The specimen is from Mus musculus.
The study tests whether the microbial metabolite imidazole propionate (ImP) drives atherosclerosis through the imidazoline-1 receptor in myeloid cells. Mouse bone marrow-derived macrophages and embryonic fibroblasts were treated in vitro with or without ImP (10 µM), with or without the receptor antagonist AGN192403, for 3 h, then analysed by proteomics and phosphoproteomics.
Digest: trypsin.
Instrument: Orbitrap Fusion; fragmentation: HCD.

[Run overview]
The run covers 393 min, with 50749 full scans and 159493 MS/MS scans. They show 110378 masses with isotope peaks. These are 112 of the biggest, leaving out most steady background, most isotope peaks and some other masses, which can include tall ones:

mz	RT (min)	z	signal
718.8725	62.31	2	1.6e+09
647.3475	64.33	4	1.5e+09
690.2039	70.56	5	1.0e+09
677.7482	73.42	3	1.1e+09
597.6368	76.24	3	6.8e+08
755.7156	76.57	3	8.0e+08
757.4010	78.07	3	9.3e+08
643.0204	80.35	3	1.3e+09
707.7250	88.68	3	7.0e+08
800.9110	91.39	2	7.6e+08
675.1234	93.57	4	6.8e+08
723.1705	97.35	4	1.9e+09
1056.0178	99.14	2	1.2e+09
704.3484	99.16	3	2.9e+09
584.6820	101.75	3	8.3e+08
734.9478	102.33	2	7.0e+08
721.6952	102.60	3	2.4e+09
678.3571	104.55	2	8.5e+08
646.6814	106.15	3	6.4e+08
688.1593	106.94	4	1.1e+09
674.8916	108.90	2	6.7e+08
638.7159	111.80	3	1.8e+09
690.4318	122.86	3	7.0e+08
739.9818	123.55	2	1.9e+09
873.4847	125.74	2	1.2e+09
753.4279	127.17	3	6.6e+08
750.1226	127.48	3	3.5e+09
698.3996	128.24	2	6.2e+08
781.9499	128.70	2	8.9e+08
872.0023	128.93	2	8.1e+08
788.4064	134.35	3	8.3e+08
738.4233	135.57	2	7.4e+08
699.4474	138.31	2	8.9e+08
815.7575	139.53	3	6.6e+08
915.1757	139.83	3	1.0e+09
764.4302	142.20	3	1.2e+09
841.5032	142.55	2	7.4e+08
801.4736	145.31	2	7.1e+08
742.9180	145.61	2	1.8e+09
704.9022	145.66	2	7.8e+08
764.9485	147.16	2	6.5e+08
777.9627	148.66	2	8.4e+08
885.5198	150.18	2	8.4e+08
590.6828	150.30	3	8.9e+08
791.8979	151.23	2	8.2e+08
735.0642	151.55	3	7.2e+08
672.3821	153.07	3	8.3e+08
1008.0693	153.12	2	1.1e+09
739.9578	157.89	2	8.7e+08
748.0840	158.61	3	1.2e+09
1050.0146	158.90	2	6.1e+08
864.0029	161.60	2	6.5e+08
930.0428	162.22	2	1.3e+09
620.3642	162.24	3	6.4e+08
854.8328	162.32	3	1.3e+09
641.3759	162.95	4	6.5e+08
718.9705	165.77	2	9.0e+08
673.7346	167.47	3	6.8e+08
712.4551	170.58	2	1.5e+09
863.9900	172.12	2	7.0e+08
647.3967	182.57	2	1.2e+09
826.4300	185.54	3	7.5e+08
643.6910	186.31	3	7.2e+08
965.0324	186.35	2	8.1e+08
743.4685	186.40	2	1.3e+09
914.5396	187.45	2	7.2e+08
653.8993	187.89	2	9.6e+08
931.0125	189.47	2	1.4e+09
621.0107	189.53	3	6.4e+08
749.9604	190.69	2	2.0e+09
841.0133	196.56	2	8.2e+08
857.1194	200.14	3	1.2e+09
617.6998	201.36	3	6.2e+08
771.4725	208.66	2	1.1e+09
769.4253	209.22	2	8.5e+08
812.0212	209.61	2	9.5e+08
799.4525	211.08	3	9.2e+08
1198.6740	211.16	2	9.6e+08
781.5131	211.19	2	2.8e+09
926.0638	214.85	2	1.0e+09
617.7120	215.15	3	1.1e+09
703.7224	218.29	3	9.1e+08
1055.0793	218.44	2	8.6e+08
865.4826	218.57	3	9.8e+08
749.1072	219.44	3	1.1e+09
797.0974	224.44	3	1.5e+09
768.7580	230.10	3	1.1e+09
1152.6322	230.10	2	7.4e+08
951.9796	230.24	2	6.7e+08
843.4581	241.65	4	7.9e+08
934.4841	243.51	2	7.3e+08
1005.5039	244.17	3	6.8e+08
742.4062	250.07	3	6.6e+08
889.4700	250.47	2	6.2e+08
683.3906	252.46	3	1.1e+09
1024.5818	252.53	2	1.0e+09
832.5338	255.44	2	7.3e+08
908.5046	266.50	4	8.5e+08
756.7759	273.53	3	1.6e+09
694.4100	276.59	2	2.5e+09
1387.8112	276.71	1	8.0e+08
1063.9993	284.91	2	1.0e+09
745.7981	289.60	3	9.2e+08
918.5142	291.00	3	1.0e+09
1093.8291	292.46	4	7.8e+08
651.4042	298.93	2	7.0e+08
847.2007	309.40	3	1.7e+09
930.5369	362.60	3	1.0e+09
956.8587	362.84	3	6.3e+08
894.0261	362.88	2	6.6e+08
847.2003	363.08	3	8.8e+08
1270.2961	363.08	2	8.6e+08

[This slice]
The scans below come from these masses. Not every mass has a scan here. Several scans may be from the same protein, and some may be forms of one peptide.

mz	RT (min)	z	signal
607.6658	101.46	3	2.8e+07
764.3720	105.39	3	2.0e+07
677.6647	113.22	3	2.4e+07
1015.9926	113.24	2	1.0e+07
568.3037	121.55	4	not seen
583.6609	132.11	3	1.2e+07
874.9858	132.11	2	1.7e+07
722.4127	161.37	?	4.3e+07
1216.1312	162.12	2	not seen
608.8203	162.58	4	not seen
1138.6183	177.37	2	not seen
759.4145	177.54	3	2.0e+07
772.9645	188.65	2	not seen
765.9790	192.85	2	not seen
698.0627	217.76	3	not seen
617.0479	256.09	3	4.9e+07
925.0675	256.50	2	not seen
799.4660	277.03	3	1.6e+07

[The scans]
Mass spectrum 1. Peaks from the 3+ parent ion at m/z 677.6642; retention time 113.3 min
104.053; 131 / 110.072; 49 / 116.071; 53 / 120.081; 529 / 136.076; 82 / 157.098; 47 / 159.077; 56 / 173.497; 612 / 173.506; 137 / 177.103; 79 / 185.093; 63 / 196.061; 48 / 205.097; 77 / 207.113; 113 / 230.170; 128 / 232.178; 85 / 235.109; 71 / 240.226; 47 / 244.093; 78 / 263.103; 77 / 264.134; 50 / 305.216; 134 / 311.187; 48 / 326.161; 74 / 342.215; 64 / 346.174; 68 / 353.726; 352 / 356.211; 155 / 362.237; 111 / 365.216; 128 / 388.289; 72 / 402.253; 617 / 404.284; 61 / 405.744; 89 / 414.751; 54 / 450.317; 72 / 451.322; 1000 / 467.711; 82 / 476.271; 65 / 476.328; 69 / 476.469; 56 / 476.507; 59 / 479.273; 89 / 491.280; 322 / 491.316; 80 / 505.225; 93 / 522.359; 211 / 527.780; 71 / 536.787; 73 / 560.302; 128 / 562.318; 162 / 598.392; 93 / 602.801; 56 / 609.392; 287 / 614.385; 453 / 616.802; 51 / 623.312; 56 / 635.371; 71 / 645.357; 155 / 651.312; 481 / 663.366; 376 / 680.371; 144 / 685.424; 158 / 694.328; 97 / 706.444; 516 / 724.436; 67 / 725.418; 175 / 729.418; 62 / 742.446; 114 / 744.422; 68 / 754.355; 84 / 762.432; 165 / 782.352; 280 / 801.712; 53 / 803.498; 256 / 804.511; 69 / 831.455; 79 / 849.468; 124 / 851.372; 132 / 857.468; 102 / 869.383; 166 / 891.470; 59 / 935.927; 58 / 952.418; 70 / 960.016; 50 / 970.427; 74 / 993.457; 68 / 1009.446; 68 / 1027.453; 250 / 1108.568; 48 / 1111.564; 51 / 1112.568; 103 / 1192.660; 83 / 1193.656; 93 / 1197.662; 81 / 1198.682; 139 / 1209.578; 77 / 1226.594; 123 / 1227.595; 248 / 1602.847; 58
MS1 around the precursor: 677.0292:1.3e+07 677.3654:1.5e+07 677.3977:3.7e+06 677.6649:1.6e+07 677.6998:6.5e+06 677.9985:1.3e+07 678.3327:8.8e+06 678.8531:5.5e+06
Peak assignments:
  451.32 y1
  120.08 immonium F
  651.31 b3
  614.39 y2
  491.28 b2
  782.35 b4
  1027.45 b7
  725.42 y3-NH3
  869.38 b5
  305.22 whole tag
  851.37 b5-H2O
  104.05 immonium M
  742.45 y3
  362.24 b1
  857.47 y4
  754.36 a4
  136.08 immonium Y
  970.43 b6
  952.42 b6-H2O
  1009.45 b7-H2O
  724.44 y3-H2O
  623.31 a3
Putative peptide: [TMTpro]-GEC[Carbamidomethyl]MSTGFDQYK[TMTpro]
Assignment confidence: 99%
Could also be: none
Source protein: Prostaglandin G/H synthase 2 (Ptgs2, Q05769)
Probable co-eluting peptide: [TMTpro]-GEATVSFDDPPSAK[TMTpro], 3+, precursor 677.03. Ions: y2 522.36, b3 562.32, y3 609.39, b4 663.37, y4 706.44, b5 762.43, y5 803.50, b6 849.47, b8 1111.56, b9 1226.59

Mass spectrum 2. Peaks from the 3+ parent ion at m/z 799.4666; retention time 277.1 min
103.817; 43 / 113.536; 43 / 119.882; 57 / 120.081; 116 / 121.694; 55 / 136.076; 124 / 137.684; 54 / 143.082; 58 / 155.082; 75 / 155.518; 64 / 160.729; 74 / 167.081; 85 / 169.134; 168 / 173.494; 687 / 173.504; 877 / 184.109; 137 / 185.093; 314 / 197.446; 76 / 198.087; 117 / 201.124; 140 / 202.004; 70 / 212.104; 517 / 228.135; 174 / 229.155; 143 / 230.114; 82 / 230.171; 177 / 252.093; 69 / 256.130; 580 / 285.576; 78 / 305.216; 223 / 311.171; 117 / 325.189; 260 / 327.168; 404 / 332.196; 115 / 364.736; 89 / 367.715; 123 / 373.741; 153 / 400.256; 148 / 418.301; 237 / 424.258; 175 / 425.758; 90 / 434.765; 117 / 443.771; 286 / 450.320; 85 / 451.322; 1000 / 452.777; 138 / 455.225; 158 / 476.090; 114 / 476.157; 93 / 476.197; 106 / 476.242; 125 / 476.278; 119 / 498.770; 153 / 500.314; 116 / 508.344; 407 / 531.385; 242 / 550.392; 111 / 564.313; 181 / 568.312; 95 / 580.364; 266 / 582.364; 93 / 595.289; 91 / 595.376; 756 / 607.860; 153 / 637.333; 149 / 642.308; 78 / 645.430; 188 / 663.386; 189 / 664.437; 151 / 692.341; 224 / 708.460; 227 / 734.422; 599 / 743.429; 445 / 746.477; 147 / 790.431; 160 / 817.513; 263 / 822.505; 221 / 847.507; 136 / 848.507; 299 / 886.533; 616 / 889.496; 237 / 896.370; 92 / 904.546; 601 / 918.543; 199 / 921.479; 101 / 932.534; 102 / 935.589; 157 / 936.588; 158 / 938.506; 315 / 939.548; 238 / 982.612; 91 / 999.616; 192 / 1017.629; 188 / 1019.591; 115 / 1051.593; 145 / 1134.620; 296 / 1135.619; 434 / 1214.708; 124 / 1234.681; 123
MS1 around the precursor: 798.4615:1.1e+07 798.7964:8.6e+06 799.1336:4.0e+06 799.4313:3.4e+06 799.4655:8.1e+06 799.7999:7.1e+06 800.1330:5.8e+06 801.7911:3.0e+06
Peak assignments:
  451.32 y1
  886.53 b6-H2O
  904.55 b6
  938.51 y5
  817.51 b5
  531.39 b2
  418.30 b1
  305.22 whole tag
  999.62 b7-H2O
  1017.63 b7
  645.43 b3
  664.44 y3
  746.48 b4
  1051.59 y6
  1214.71 b9-H2O
  1234.68 y8-NH3
  550.39 y2
  921.48 y5-NH3
Putative peptide: [TMTpro]-IINTASIQSLIC[Carbamidomethyl]NNVK[TMTpro]
Assignment confidence: 99%
Could also be: none
Source protein: Prostaglandin G/H synthase 2 (Ptgs2, Q05769)
Probable co-eluting peptide: [TMTpro]-C[Carbamidomethyl]VVALATDPNILNLSGK[TMTpro], 3+, precursor 798.46. Ions: y2 508.34, b2 564.31, y3 595.38, b3 663.39, y4 708.46, b4 734.42, y5 822.51, b5 847.51, b6 918.54, y6 935.59, b7 1019.59, b8 1134.62

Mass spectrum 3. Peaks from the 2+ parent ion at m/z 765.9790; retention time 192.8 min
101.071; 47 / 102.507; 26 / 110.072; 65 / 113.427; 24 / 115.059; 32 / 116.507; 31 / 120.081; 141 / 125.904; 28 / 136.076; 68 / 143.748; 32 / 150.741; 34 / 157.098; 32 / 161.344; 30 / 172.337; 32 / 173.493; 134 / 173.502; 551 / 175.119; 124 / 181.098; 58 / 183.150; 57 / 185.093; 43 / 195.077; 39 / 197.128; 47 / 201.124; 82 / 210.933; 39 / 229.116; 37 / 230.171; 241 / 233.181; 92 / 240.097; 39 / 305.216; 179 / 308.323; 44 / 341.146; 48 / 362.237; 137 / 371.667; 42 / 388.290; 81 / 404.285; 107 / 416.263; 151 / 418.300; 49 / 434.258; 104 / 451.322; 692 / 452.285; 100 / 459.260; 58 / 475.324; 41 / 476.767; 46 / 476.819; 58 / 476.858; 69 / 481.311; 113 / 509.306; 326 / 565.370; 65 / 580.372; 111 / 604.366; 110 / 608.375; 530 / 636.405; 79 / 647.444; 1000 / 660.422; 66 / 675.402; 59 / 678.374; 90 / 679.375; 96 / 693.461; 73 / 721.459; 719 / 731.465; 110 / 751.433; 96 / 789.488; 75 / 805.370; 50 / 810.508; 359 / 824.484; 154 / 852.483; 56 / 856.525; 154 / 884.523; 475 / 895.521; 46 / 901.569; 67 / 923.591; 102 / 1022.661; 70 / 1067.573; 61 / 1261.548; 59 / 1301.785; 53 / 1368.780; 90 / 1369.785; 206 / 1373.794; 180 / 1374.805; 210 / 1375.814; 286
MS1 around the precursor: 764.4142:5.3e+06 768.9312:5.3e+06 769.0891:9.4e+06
Peak assignments:
  647.44 y3
  721.46 b4
  451.32 y1
  608.38 b3
  884.52 b5
  810.51 y4
  509.31 b2
  305.22 whole tag
  856.53 a5
  120.08 immonium F
  362.24 b1
  481.31 a2
  923.59 y5
  693.46 a4
  1022.66 y6
  136.08 immonium Y
  197.13 int(PV)
Putative peptide: [TMTpro]-GFVLYPVK[TMTpro]
Assignment confidence: 99%
Could also be: none
Source protein: DNA-directed RNA polymerase II subunit RPB7 (Polr2g, P62488)

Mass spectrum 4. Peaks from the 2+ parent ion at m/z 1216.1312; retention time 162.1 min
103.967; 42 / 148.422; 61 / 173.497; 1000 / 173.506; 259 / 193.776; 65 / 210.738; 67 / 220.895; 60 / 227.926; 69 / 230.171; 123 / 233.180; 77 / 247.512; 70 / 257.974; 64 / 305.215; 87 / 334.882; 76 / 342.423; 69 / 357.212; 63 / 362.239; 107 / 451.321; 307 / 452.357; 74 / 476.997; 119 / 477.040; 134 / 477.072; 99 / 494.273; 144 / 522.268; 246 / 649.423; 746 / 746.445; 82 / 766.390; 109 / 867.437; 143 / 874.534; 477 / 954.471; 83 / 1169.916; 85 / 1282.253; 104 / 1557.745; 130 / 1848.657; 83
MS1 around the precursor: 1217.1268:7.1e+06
Peak assignments:
  649.42 y3
  874.53 y5
  451.32 y1
  522.27 b2
  494.27 a2
  867.44 b5
  1557.75 b11
  766.39 b4
  362.24 b1
  305.22 whole tag
  954.47 b6
Putative peptide: [TMTpro]-GC[Carbamidomethyl]PFTSFNVQDPQPTK[TMTpro]
Assignment confidence: 99%
Could also be: none
Source protein: Prostaglandin G/H synthase 2 (Ptgs2, Q05769)

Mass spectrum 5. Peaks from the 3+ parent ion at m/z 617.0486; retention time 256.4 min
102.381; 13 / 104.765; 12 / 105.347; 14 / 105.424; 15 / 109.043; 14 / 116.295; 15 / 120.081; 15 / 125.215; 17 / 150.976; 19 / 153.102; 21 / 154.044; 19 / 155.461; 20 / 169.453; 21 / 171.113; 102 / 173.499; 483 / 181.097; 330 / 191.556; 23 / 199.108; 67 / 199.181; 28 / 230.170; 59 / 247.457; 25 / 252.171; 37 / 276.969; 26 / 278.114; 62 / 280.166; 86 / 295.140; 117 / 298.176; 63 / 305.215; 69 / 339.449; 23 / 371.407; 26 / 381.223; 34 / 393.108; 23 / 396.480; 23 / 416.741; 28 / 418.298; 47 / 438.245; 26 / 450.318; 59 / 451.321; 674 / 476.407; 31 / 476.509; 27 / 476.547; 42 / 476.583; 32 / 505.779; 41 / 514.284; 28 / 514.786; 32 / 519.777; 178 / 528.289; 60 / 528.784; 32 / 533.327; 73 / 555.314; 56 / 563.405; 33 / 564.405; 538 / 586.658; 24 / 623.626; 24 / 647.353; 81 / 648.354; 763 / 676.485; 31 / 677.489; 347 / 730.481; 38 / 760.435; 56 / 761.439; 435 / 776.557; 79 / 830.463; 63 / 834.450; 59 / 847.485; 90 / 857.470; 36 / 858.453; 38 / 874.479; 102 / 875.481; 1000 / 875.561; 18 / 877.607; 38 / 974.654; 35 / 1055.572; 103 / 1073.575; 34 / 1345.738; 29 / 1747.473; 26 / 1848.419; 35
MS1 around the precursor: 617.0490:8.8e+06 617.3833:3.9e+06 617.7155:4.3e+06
Peak assignments:
  875.48 b5
  648.35 b3
  451.32 y1
  564.41 y2
  761.44 b4
  677.49 y3
  181.10 int(PT-H2O)
  1055.57 b7-H2O
  171.11 int(PT-CO)
  847.49 a5
  280.17 int(PTV-H2O)
  776.56 y4
  533.33 b2
  305.22 whole tag
  199.11 int(PT)
  298.18 int(PTV)
  418.30 b1
  858.45 b5-NH3
  877.61 y5
  857.47 b5-H2O
  974.65 y6
  1073.58 b7
Putative peptide: [TMTpro]-LDDINPTVLIK[TMTpro]
Assignment confidence: 99%
Could also be: none
Source protein: Prostaglandin G/H synthase 2 (Ptgs2, Q05769)

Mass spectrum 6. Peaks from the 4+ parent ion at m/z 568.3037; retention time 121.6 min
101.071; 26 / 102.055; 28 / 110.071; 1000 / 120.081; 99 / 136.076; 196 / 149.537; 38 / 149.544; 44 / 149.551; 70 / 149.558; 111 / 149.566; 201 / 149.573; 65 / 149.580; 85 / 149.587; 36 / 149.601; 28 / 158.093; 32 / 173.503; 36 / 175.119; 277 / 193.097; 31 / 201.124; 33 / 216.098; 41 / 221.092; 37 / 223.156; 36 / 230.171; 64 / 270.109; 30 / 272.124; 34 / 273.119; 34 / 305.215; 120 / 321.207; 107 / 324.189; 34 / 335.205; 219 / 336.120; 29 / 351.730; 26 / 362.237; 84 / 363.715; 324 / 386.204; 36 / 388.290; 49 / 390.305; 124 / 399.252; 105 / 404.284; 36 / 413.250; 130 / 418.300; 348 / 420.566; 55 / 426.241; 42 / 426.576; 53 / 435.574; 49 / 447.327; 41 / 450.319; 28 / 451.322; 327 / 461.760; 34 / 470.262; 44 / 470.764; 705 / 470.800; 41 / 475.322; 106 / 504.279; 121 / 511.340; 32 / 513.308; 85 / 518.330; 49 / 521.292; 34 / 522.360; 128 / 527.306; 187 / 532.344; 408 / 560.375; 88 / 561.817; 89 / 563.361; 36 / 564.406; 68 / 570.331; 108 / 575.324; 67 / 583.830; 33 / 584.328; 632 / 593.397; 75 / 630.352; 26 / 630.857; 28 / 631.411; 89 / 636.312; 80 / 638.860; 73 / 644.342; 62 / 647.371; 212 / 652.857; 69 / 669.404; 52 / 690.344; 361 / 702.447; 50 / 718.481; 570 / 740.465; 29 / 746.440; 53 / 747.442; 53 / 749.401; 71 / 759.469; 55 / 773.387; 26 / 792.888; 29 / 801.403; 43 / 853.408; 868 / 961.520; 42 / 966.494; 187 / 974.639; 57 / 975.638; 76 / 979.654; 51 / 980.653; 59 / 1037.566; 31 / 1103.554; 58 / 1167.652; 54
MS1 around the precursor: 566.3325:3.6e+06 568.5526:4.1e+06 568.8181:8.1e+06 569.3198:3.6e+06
Peak assignments:
  110.07 immonium H
  853.41 y7
  470.76 b7++
  584.33 b9++
  532.34 b3
  690.34 y6
  363.72 b5++
  175.12 y1
  335.21 b4++
  136.08 immonium Y
  527.31 b8++
  966.49 y8
  413.25 b6++
  504.28 y4
  305.22 whole tag
  475.32 b2
  362.24 b1
  652.86 b10++
  575.32 b9-H2O++
  644.34 b10-NH3++
  1103.55 y9
  1167.65 b9
  669.40 b4
  435.57 b10+++
  801.40 y14++
  447.33 a2
  221.09 int(YG)
  386.20 y3-NH3
  273.12 y2-NH3
  272.12 int(GVD)
  461.76 b7-H2O++
  158.09 y1-NH3
  193.10 int(YG-CO)
  792.89 y14-NH3++
  102.06 immonium E
Putative peptide: [TMTpro]-GLGHGVDLNHIYGETLDR
Assignment confidence: 99%
Could also be: none
Source protein: Prostaglandin G/H synthase 2 (Ptgs2, Q05769)
Probable co-eluting peptide: [TMTpro]-VNEVSQFAAK[TMTpro], 3+, precursor 567.66. Ions: y1 451.32, b2 518.33, y2 522.36, y3 593.40, b3 647.37, y4 740.47, b4 746.44

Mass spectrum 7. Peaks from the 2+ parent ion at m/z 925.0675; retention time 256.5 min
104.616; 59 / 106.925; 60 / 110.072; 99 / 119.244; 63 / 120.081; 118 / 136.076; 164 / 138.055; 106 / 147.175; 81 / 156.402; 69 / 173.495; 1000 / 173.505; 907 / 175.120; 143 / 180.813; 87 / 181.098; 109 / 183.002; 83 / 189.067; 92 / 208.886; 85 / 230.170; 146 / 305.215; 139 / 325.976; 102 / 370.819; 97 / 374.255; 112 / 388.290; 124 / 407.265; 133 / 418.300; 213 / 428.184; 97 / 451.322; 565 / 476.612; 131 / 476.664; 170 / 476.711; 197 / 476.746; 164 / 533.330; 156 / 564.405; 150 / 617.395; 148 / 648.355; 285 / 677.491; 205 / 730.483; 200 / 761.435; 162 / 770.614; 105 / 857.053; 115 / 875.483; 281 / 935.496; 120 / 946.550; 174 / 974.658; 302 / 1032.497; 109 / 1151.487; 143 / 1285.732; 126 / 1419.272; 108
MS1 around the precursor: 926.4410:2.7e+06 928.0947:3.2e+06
The same neutral mass as scan 5, in a different charge state and at about the same time. The peaks in common include scan 5's b2, b3, b4, b5, y1, y2, y3 and y6.
Peak assignments:
  451.32 y1
  974.66 y6
  648.36 b3
  875.48 b5
  418.30 b1
  677.49 y3
  761.44 b4
  533.33 b2
  564.41 y2
  305.22 whole tag
  1285.73 b9
Putative peptide: [TMTpro]-LDDINPTVLIK[TMTpro]
Assignment confidence: 99%
Could also be: none
Source protein: Prostaglandin G/H synthase 2 (Ptgs2, Q05769)

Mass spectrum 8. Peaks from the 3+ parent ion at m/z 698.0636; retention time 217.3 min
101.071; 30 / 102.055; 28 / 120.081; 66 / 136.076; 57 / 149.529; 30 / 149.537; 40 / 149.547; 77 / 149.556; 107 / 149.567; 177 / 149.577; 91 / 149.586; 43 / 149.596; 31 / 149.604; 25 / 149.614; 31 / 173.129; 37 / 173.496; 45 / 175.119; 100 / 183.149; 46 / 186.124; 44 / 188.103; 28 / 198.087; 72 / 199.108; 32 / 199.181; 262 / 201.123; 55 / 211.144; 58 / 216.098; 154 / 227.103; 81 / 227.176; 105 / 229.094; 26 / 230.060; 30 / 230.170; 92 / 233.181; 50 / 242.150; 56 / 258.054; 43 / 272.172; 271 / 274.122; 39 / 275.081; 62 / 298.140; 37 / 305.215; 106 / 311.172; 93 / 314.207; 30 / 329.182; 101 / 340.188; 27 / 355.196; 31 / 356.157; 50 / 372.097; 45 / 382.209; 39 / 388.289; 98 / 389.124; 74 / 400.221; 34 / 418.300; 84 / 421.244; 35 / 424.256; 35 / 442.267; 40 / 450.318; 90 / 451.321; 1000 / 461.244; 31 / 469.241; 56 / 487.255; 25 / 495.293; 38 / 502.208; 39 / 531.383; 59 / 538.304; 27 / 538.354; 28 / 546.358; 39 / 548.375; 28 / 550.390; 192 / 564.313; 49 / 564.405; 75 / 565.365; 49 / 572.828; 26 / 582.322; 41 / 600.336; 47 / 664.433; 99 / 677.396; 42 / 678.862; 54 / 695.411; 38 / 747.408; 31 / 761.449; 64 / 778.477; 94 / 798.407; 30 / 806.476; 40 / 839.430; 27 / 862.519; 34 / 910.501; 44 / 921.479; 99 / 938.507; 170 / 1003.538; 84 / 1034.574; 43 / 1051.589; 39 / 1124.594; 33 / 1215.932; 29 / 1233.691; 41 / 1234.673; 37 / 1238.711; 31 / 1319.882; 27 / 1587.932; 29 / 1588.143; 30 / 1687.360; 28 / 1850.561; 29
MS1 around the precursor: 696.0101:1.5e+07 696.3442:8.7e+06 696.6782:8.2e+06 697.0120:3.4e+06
Compared with scan 2, this peptide measures about 304.21 Da lighter. The peaks in common include that scan's y1, y2, y3, y5 and y6. Shifted by that mass: that scan's b2 to 227.18, b4 to 442.27, b6 to 600.34.
Peak assignments:
  451.32 y1
  199.18 a2
  550.39 y2
  938.51 y5
  305.22 whole tag
  227.18 b2
  329.18 int(INT)
  921.48 y5-NH3
  664.43 y3
  778.48 y4
  311.17 int(INT-H2O)
  389.12 int(C[Carbamidomethyl]NN)
  761.45 y4-NH3
  600.34 b6
  910.50 b9-H2O
  1034.57 y6-NH3
  582.32 b6-H2O
  1233.69 y8-H2O
  442.27 b4
  502.21 int(IC[Carbamidomethyl]NN)
  1051.59 y6
  495.29 b5-H2O
  695.41 b7-H2O
  1234.67 y8-NH3
  424.26 b4-H2O
  400.22 int(INTA)
  461.24 y5-NH3++
  314.21 int(SLI)
  101.07 immonium Q
Putative peptide: IINTASIQSLIC[Carbamidomethyl]NNVK[TMTpro]
Assignment confidence: 99%
Could also be: none
Source protein: Prostaglandin G/H synthase 2 (Ptgs2, Q05769)

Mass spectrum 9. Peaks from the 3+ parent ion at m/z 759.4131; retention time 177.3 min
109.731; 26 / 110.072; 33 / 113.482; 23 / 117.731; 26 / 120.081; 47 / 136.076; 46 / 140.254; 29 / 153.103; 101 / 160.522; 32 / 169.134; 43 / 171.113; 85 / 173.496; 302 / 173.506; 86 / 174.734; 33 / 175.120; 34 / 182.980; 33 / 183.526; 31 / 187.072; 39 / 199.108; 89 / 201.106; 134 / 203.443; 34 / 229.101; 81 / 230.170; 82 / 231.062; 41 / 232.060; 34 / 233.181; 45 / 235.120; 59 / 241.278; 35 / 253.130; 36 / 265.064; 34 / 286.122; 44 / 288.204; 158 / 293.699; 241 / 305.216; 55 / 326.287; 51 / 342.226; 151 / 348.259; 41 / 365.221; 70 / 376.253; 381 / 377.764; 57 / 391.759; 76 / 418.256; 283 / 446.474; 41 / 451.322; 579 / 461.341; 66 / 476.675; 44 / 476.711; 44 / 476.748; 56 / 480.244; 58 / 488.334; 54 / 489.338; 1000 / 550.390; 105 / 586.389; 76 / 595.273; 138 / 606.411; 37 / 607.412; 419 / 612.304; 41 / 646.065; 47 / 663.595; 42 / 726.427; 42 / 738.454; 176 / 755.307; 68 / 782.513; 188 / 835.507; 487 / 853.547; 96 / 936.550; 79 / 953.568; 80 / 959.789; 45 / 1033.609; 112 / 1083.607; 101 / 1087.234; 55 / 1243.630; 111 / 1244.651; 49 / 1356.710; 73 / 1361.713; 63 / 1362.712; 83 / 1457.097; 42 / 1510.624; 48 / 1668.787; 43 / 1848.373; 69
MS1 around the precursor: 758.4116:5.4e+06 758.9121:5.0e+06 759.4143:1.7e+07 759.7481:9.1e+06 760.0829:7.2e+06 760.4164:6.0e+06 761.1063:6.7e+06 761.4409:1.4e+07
Peak assignments:
  489.34 b2
  451.32 y1
  835.51 y5
  607.41 y3
  376.25 b1
  418.26 y5++
  782.51 b5
  738.45 y4
  595.27 int(PPVADD)
  201.11 int(PM-CO)
  1033.61 y7
  1243.63 b9
  550.39 y2
  1083.61 b8
  853.55 b6
  199.11 int(PT)
  171.11 int(VA)
  229.10 int(PM)
  936.55 y6
  586.39 b3
  365.22 int(PPVA)
  461.34 a2
  480.24 int(PPVAD)
  305.22 whole tag
  286.12 int(PMG)
  231.06 int(DD)
  348.26 a1
  187.07 int(AD)
Putative peptide: [TMTpro]-ALPPVADDC[Carbamidomethyl]PTPMGVK[TMTpro]
Assignment confidence: 99%
Could also be: none
Source protein: Prostaglandin G/H synthase 2 (Ptgs2, Q05769)

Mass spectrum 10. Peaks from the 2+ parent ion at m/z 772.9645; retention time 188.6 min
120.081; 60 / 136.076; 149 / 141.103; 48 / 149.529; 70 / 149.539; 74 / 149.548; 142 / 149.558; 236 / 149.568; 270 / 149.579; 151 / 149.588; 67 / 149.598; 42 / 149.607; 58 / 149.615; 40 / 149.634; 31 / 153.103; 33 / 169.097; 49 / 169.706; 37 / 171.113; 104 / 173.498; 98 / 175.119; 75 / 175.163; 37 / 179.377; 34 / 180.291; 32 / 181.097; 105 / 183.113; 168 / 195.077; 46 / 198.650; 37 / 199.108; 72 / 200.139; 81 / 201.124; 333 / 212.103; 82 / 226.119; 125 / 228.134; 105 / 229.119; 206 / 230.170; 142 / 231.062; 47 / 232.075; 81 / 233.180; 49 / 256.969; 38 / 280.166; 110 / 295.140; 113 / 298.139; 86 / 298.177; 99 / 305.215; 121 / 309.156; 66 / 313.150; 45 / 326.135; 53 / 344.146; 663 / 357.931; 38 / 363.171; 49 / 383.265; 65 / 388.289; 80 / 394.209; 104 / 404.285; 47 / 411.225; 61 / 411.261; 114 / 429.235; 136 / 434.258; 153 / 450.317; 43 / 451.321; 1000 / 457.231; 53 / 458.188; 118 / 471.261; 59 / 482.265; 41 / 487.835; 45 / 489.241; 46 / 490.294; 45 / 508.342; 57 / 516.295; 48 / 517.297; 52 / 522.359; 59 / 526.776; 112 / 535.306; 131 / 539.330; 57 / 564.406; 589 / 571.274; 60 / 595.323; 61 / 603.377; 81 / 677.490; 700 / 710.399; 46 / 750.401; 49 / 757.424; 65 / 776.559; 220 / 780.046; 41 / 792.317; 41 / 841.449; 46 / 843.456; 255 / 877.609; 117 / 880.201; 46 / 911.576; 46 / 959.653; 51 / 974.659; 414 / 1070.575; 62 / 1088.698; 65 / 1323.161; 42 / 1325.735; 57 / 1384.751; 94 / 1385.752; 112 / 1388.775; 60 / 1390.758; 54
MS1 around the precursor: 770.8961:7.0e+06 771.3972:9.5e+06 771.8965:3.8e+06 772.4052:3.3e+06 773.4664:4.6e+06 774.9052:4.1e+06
Compared with scan 7, this peptide measures about 304.21 Da lighter. Recurring here: scan 7's y1, y2, y3 and y6. Shifted by that mass: that scan's b2 to 229.12, b3 to 344.15, b4 to 457.23, b5 to 571.27.
Peak assignments:
  451.32 y1
  677.49 y3
  344.15 b3
  564.41 y2
  974.66 y6
  201.12 a2
  776.56 y4
  229.12 b2
  429.24 a4
  305.22 whole tag
  458.19 int(DDIN)
  877.61 y5
  411.26 int(PTVL)
  295.14 int(NPT-H2O)
  280.17 int(PTV-H2O)
  298.18 int(PTV)
  1088.70 y7
  571.27 b5
  326.14 b3-H2O
  457.23 b4
  487.84 y6++
  313.15 int(NPT)
Putative peptide: LDDINPTVLIK[TMTpro]
Assignment confidence: 99%
Could also be: none
Source protein: Prostaglandin G/H synthase 2 (Ptgs2, Q05769)

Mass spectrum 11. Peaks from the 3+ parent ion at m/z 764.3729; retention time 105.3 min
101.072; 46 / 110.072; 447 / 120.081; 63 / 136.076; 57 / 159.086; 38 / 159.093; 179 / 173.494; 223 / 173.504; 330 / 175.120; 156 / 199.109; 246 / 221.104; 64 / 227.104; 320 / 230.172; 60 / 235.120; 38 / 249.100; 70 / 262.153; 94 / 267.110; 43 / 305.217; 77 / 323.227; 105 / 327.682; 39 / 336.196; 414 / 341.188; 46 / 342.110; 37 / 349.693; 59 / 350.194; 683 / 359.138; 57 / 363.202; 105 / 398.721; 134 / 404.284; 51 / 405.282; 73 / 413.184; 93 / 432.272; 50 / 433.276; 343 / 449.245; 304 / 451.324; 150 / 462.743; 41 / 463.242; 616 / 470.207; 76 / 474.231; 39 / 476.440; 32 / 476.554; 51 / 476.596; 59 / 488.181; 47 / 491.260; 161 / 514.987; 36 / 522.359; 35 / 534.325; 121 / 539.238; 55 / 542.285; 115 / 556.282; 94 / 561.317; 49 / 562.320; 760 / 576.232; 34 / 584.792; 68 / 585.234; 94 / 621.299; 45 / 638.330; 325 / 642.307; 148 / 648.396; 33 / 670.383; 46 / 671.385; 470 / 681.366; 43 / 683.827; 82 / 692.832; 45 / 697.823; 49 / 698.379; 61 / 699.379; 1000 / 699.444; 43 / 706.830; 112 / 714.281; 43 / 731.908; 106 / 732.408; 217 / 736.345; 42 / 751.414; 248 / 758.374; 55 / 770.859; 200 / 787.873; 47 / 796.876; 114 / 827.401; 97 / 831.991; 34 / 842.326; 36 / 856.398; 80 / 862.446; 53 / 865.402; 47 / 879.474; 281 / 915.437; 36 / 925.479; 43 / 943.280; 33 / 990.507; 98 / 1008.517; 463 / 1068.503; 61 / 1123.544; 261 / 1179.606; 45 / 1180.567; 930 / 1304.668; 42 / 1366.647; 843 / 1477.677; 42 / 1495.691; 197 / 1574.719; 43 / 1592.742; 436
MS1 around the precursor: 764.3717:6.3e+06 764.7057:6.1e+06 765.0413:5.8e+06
Peak assignments:
  699.38 b3
  1180.57 y10
  1366.65 y11
  562.32 b2
  350.19 b3++
  463.24 b5++
  671.39 a3
  1008.52 y8
  110.07 immonium H
  1592.74 y13
  433.28 b1
  638.33 y5
  227.10 int(PE)
  879.47 y7
  1123.54 y9
  751.41 y6
  199.11 int(PE-CO)
  770.86 b10++
  1495.69 y12
  159.09 immonium W
  491.26 y4
  175.12 y1
  642.31 b8++
  398.72 b4++
  534.33 a2
  796.88 y13++
  706.83 b9++
  363.20 y3
  990.51 y8-H2O
  827.40 b11++
  262.15 y2
  585.23 int(PEWGD)
  556.28 b6++
  413.18 int(PEW)
  683.83 y11++
  856.40 y14-H2O++
  305.22 whole tag
  470.21 int(PEWG)
  405.28 a1
  249.10 int(EH-H2O)
  584.79 b7++
  120.08 immonium F
  359.14 int(WGD)
  758.37 prec-H2O+++
  862.45 y7-NH3
  697.82 b9-H2O++
  787.87 y13-H2O++
  488.18 int(EWGD)
  865.40 y14++
  101.07 immonium Q
  341.19 b3-H2O++
  621.30 y5-NH3
  267.11 int(EH)
  681.37 b3-H2O
  925.48 b5
  714.28 int(PEWGDE)
  1477.68 y12-H2O
  474.23 y4-NH3
  235.12 int(HP)
Putative peptide: [TMTpro]-QEHPEWGDEQLFQTSR
Assignment confidence: 99%
Could also be: none
Source protein: Prostaglandin G/H synthase 2 (Ptgs2, Q05769)

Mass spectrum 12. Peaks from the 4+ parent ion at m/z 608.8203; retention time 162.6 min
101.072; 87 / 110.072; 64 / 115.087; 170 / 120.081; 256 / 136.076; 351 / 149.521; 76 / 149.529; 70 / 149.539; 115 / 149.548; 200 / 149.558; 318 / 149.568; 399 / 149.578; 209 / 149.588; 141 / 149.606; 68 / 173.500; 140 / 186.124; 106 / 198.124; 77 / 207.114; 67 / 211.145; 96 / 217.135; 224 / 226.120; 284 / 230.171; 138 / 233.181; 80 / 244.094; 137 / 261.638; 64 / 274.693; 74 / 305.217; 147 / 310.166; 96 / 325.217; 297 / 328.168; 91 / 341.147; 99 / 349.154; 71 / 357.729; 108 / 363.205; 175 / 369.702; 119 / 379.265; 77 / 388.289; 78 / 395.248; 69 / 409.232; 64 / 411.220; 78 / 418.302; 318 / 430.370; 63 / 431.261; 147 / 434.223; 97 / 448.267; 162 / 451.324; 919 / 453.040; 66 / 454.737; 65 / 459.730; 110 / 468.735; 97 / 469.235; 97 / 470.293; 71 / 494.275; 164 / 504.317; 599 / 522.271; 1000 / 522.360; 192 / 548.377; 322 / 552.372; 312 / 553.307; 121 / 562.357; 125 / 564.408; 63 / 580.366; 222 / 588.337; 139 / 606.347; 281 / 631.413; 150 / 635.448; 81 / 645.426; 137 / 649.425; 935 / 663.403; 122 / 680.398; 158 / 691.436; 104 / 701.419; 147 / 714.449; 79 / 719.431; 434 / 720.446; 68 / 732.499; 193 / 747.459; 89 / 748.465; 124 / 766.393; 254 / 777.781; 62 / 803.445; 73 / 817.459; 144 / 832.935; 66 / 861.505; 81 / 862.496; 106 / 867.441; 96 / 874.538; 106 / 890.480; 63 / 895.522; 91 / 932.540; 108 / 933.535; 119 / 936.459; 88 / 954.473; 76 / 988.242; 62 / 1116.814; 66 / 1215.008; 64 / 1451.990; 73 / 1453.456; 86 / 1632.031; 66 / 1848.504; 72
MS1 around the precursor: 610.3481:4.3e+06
Peak assignments:
  522.27 b2
  649.43 y3
  451.32 y1
  552.37 y2
  325.22 y3++
  120.08 immonium F
  766.39 b4
  494.28 a2
  631.41 y3-H2O
  305.22 whole tag
  874.54 y5
  341.15 int(QDP)
  867.44 b5
  936.46 b6-H2O
  101.07 immonium Q
  954.47 b6
  349.15 int(SFN)
Putative peptide: [TMTpro]-GC[Carbamidomethyl]PFTSFNVQDPQPTK[TMTpro] selected as M+1
Assignment confidence: 98%
Could also be: none
Source protein: Prostaglandin G/H synthase 2 (Ptgs2, Q05769)

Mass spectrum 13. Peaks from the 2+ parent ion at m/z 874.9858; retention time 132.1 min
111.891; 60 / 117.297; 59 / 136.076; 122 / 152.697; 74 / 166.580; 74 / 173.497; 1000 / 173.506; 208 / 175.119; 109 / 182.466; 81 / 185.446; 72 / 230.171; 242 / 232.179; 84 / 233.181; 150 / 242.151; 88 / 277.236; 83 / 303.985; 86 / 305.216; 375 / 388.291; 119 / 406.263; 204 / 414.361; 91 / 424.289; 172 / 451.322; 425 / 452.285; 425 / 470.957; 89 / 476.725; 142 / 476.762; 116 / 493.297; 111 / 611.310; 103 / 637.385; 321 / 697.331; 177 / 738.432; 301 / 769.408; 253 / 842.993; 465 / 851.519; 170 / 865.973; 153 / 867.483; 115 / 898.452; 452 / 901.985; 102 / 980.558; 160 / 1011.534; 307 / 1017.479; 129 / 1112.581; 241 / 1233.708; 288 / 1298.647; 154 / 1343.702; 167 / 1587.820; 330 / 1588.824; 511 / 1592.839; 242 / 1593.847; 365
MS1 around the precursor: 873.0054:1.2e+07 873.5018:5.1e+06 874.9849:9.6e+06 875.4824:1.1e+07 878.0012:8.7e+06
Peak assignments:
  898.45 b5
  451.32 y1
  305.22 whole tag
  637.39 y3
  1011.53 b6
  738.43 y4
  769.41 b4
  1112.58 b7
  406.26 b1
  851.52 y5
  1343.70 y9
  980.56 y6
  1298.65 b9
  865.97 prec-H2O++
  493.30 b2
Putative peptide: [TMTpro]-TSFEELTGEK[TMTpro]
Assignment confidence: 99%
Could also be: none
Source protein: Prostaglandin G/H synthase 2 (Ptgs2, Q05769)

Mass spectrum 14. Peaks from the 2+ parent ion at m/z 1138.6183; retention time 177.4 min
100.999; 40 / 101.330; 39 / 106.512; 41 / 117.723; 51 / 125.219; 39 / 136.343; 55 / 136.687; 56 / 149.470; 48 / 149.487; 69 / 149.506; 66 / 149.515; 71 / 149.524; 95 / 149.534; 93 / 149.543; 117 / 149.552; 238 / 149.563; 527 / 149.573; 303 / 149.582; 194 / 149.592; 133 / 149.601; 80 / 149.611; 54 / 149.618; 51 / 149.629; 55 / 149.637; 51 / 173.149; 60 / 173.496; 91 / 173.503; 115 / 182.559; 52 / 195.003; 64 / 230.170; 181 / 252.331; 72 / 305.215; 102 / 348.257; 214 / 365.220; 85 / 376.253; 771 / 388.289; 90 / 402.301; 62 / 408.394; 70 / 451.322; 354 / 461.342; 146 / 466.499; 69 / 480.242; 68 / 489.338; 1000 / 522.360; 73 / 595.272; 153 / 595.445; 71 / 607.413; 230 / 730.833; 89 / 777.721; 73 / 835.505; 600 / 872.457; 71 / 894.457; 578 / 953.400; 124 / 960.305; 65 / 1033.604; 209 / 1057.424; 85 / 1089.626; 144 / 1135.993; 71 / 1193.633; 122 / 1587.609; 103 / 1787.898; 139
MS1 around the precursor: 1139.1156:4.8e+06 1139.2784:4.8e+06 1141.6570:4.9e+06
Same neutral mass as scan 9, at another charge and at about the same time. The peaks in common include scan 9's b1, b2, y1, y3, y5 and y7.
Peak assignments:
  489.34 b2
  376.25 b1
  835.51 y5
  894.46 y14++
  451.32 y1
  607.41 y3
  348.26 a1
  1033.60 y7
  595.27 int(PPVADD)
  461.34 a2
  1787.90 y14
  1193.63 y8
  305.22 whole tag
  365.22 int(PPVA)
Putative peptide: [TMTpro]-ALPPVADDC[Carbamidomethyl]PTPMGVK[TMTpro]
Assignment confidence: 90%
Could also be: none
Source protein: Prostaglandin G/H synthase 2 (Ptgs2, Q05769)

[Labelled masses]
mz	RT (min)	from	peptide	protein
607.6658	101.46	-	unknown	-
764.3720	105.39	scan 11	[TMTpro]-QEHPEWGDEQLFQTSR	Ptgs2
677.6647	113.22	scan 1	[TMTpro]-GEC[Carbamidomethyl]MSTGFDQYK[TMTpro]	Ptgs2
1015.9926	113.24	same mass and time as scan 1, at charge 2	[TMTpro]-GEC[Carbamidomethyl]MSTGFDQYK[TMTpro]	Ptgs2
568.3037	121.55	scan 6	[TMTpro]-GLGHGVDLNHIYGETLDR	Ptgs2
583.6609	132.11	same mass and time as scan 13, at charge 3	[TMTpro]-TSFEELTGEK[TMTpro]	Ptgs2
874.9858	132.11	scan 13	[TMTpro]-TSFEELTGEK[TMTpro]	Ptgs2
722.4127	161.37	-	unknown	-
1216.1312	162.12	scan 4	[TMTpro]-GC[Carbamidomethyl]PFTSFNVQDPQPTK[TMTpro]	Ptgs2
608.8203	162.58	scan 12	[TMTpro]-GC[Carbamidomethyl]PFTSFNVQDPQPTK[TMTpro] selected as M+1	Ptgs2
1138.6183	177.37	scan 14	[TMTpro]-ALPPVADDC[Carbamidomethyl]PTPMGVK[TMTpro]	Ptgs2
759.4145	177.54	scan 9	[TMTpro]-ALPPVADDC[Carbamidomethyl]PTPMGVK[TMTpro]	Ptgs2
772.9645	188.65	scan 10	LDDINPTVLIK[TMTpro]	Ptgs2
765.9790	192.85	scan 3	[TMTpro]-GFVLYPVK[TMTpro]	Polr2g
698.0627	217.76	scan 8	IINTASIQSLIC[Carbamidomethyl]NNVK[TMTpro]	Ptgs2
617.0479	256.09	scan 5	[TMTpro]-LDDINPTVLIK[TMTpro]	Ptgs2
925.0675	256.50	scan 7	[TMTpro]-LDDINPTVLIK[TMTpro]	Ptgs2
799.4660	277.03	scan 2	[TMTpro]-IINTASIQSLIC[Carbamidomethyl]NNVK[TMTpro]	Ptgs2

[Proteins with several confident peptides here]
- Scans 1, 2, 4, 5, 6, 7, 8, 9, 10, 11, 12, 13 and 14: 8 peptides of Prostaglandin G/H synthase 2 (Ptgs2, Q05769). These scans cover residues 30-41, 137-152, 209-226, 304-319, 462-471, 544-575 and 588-598 of its 604 residues.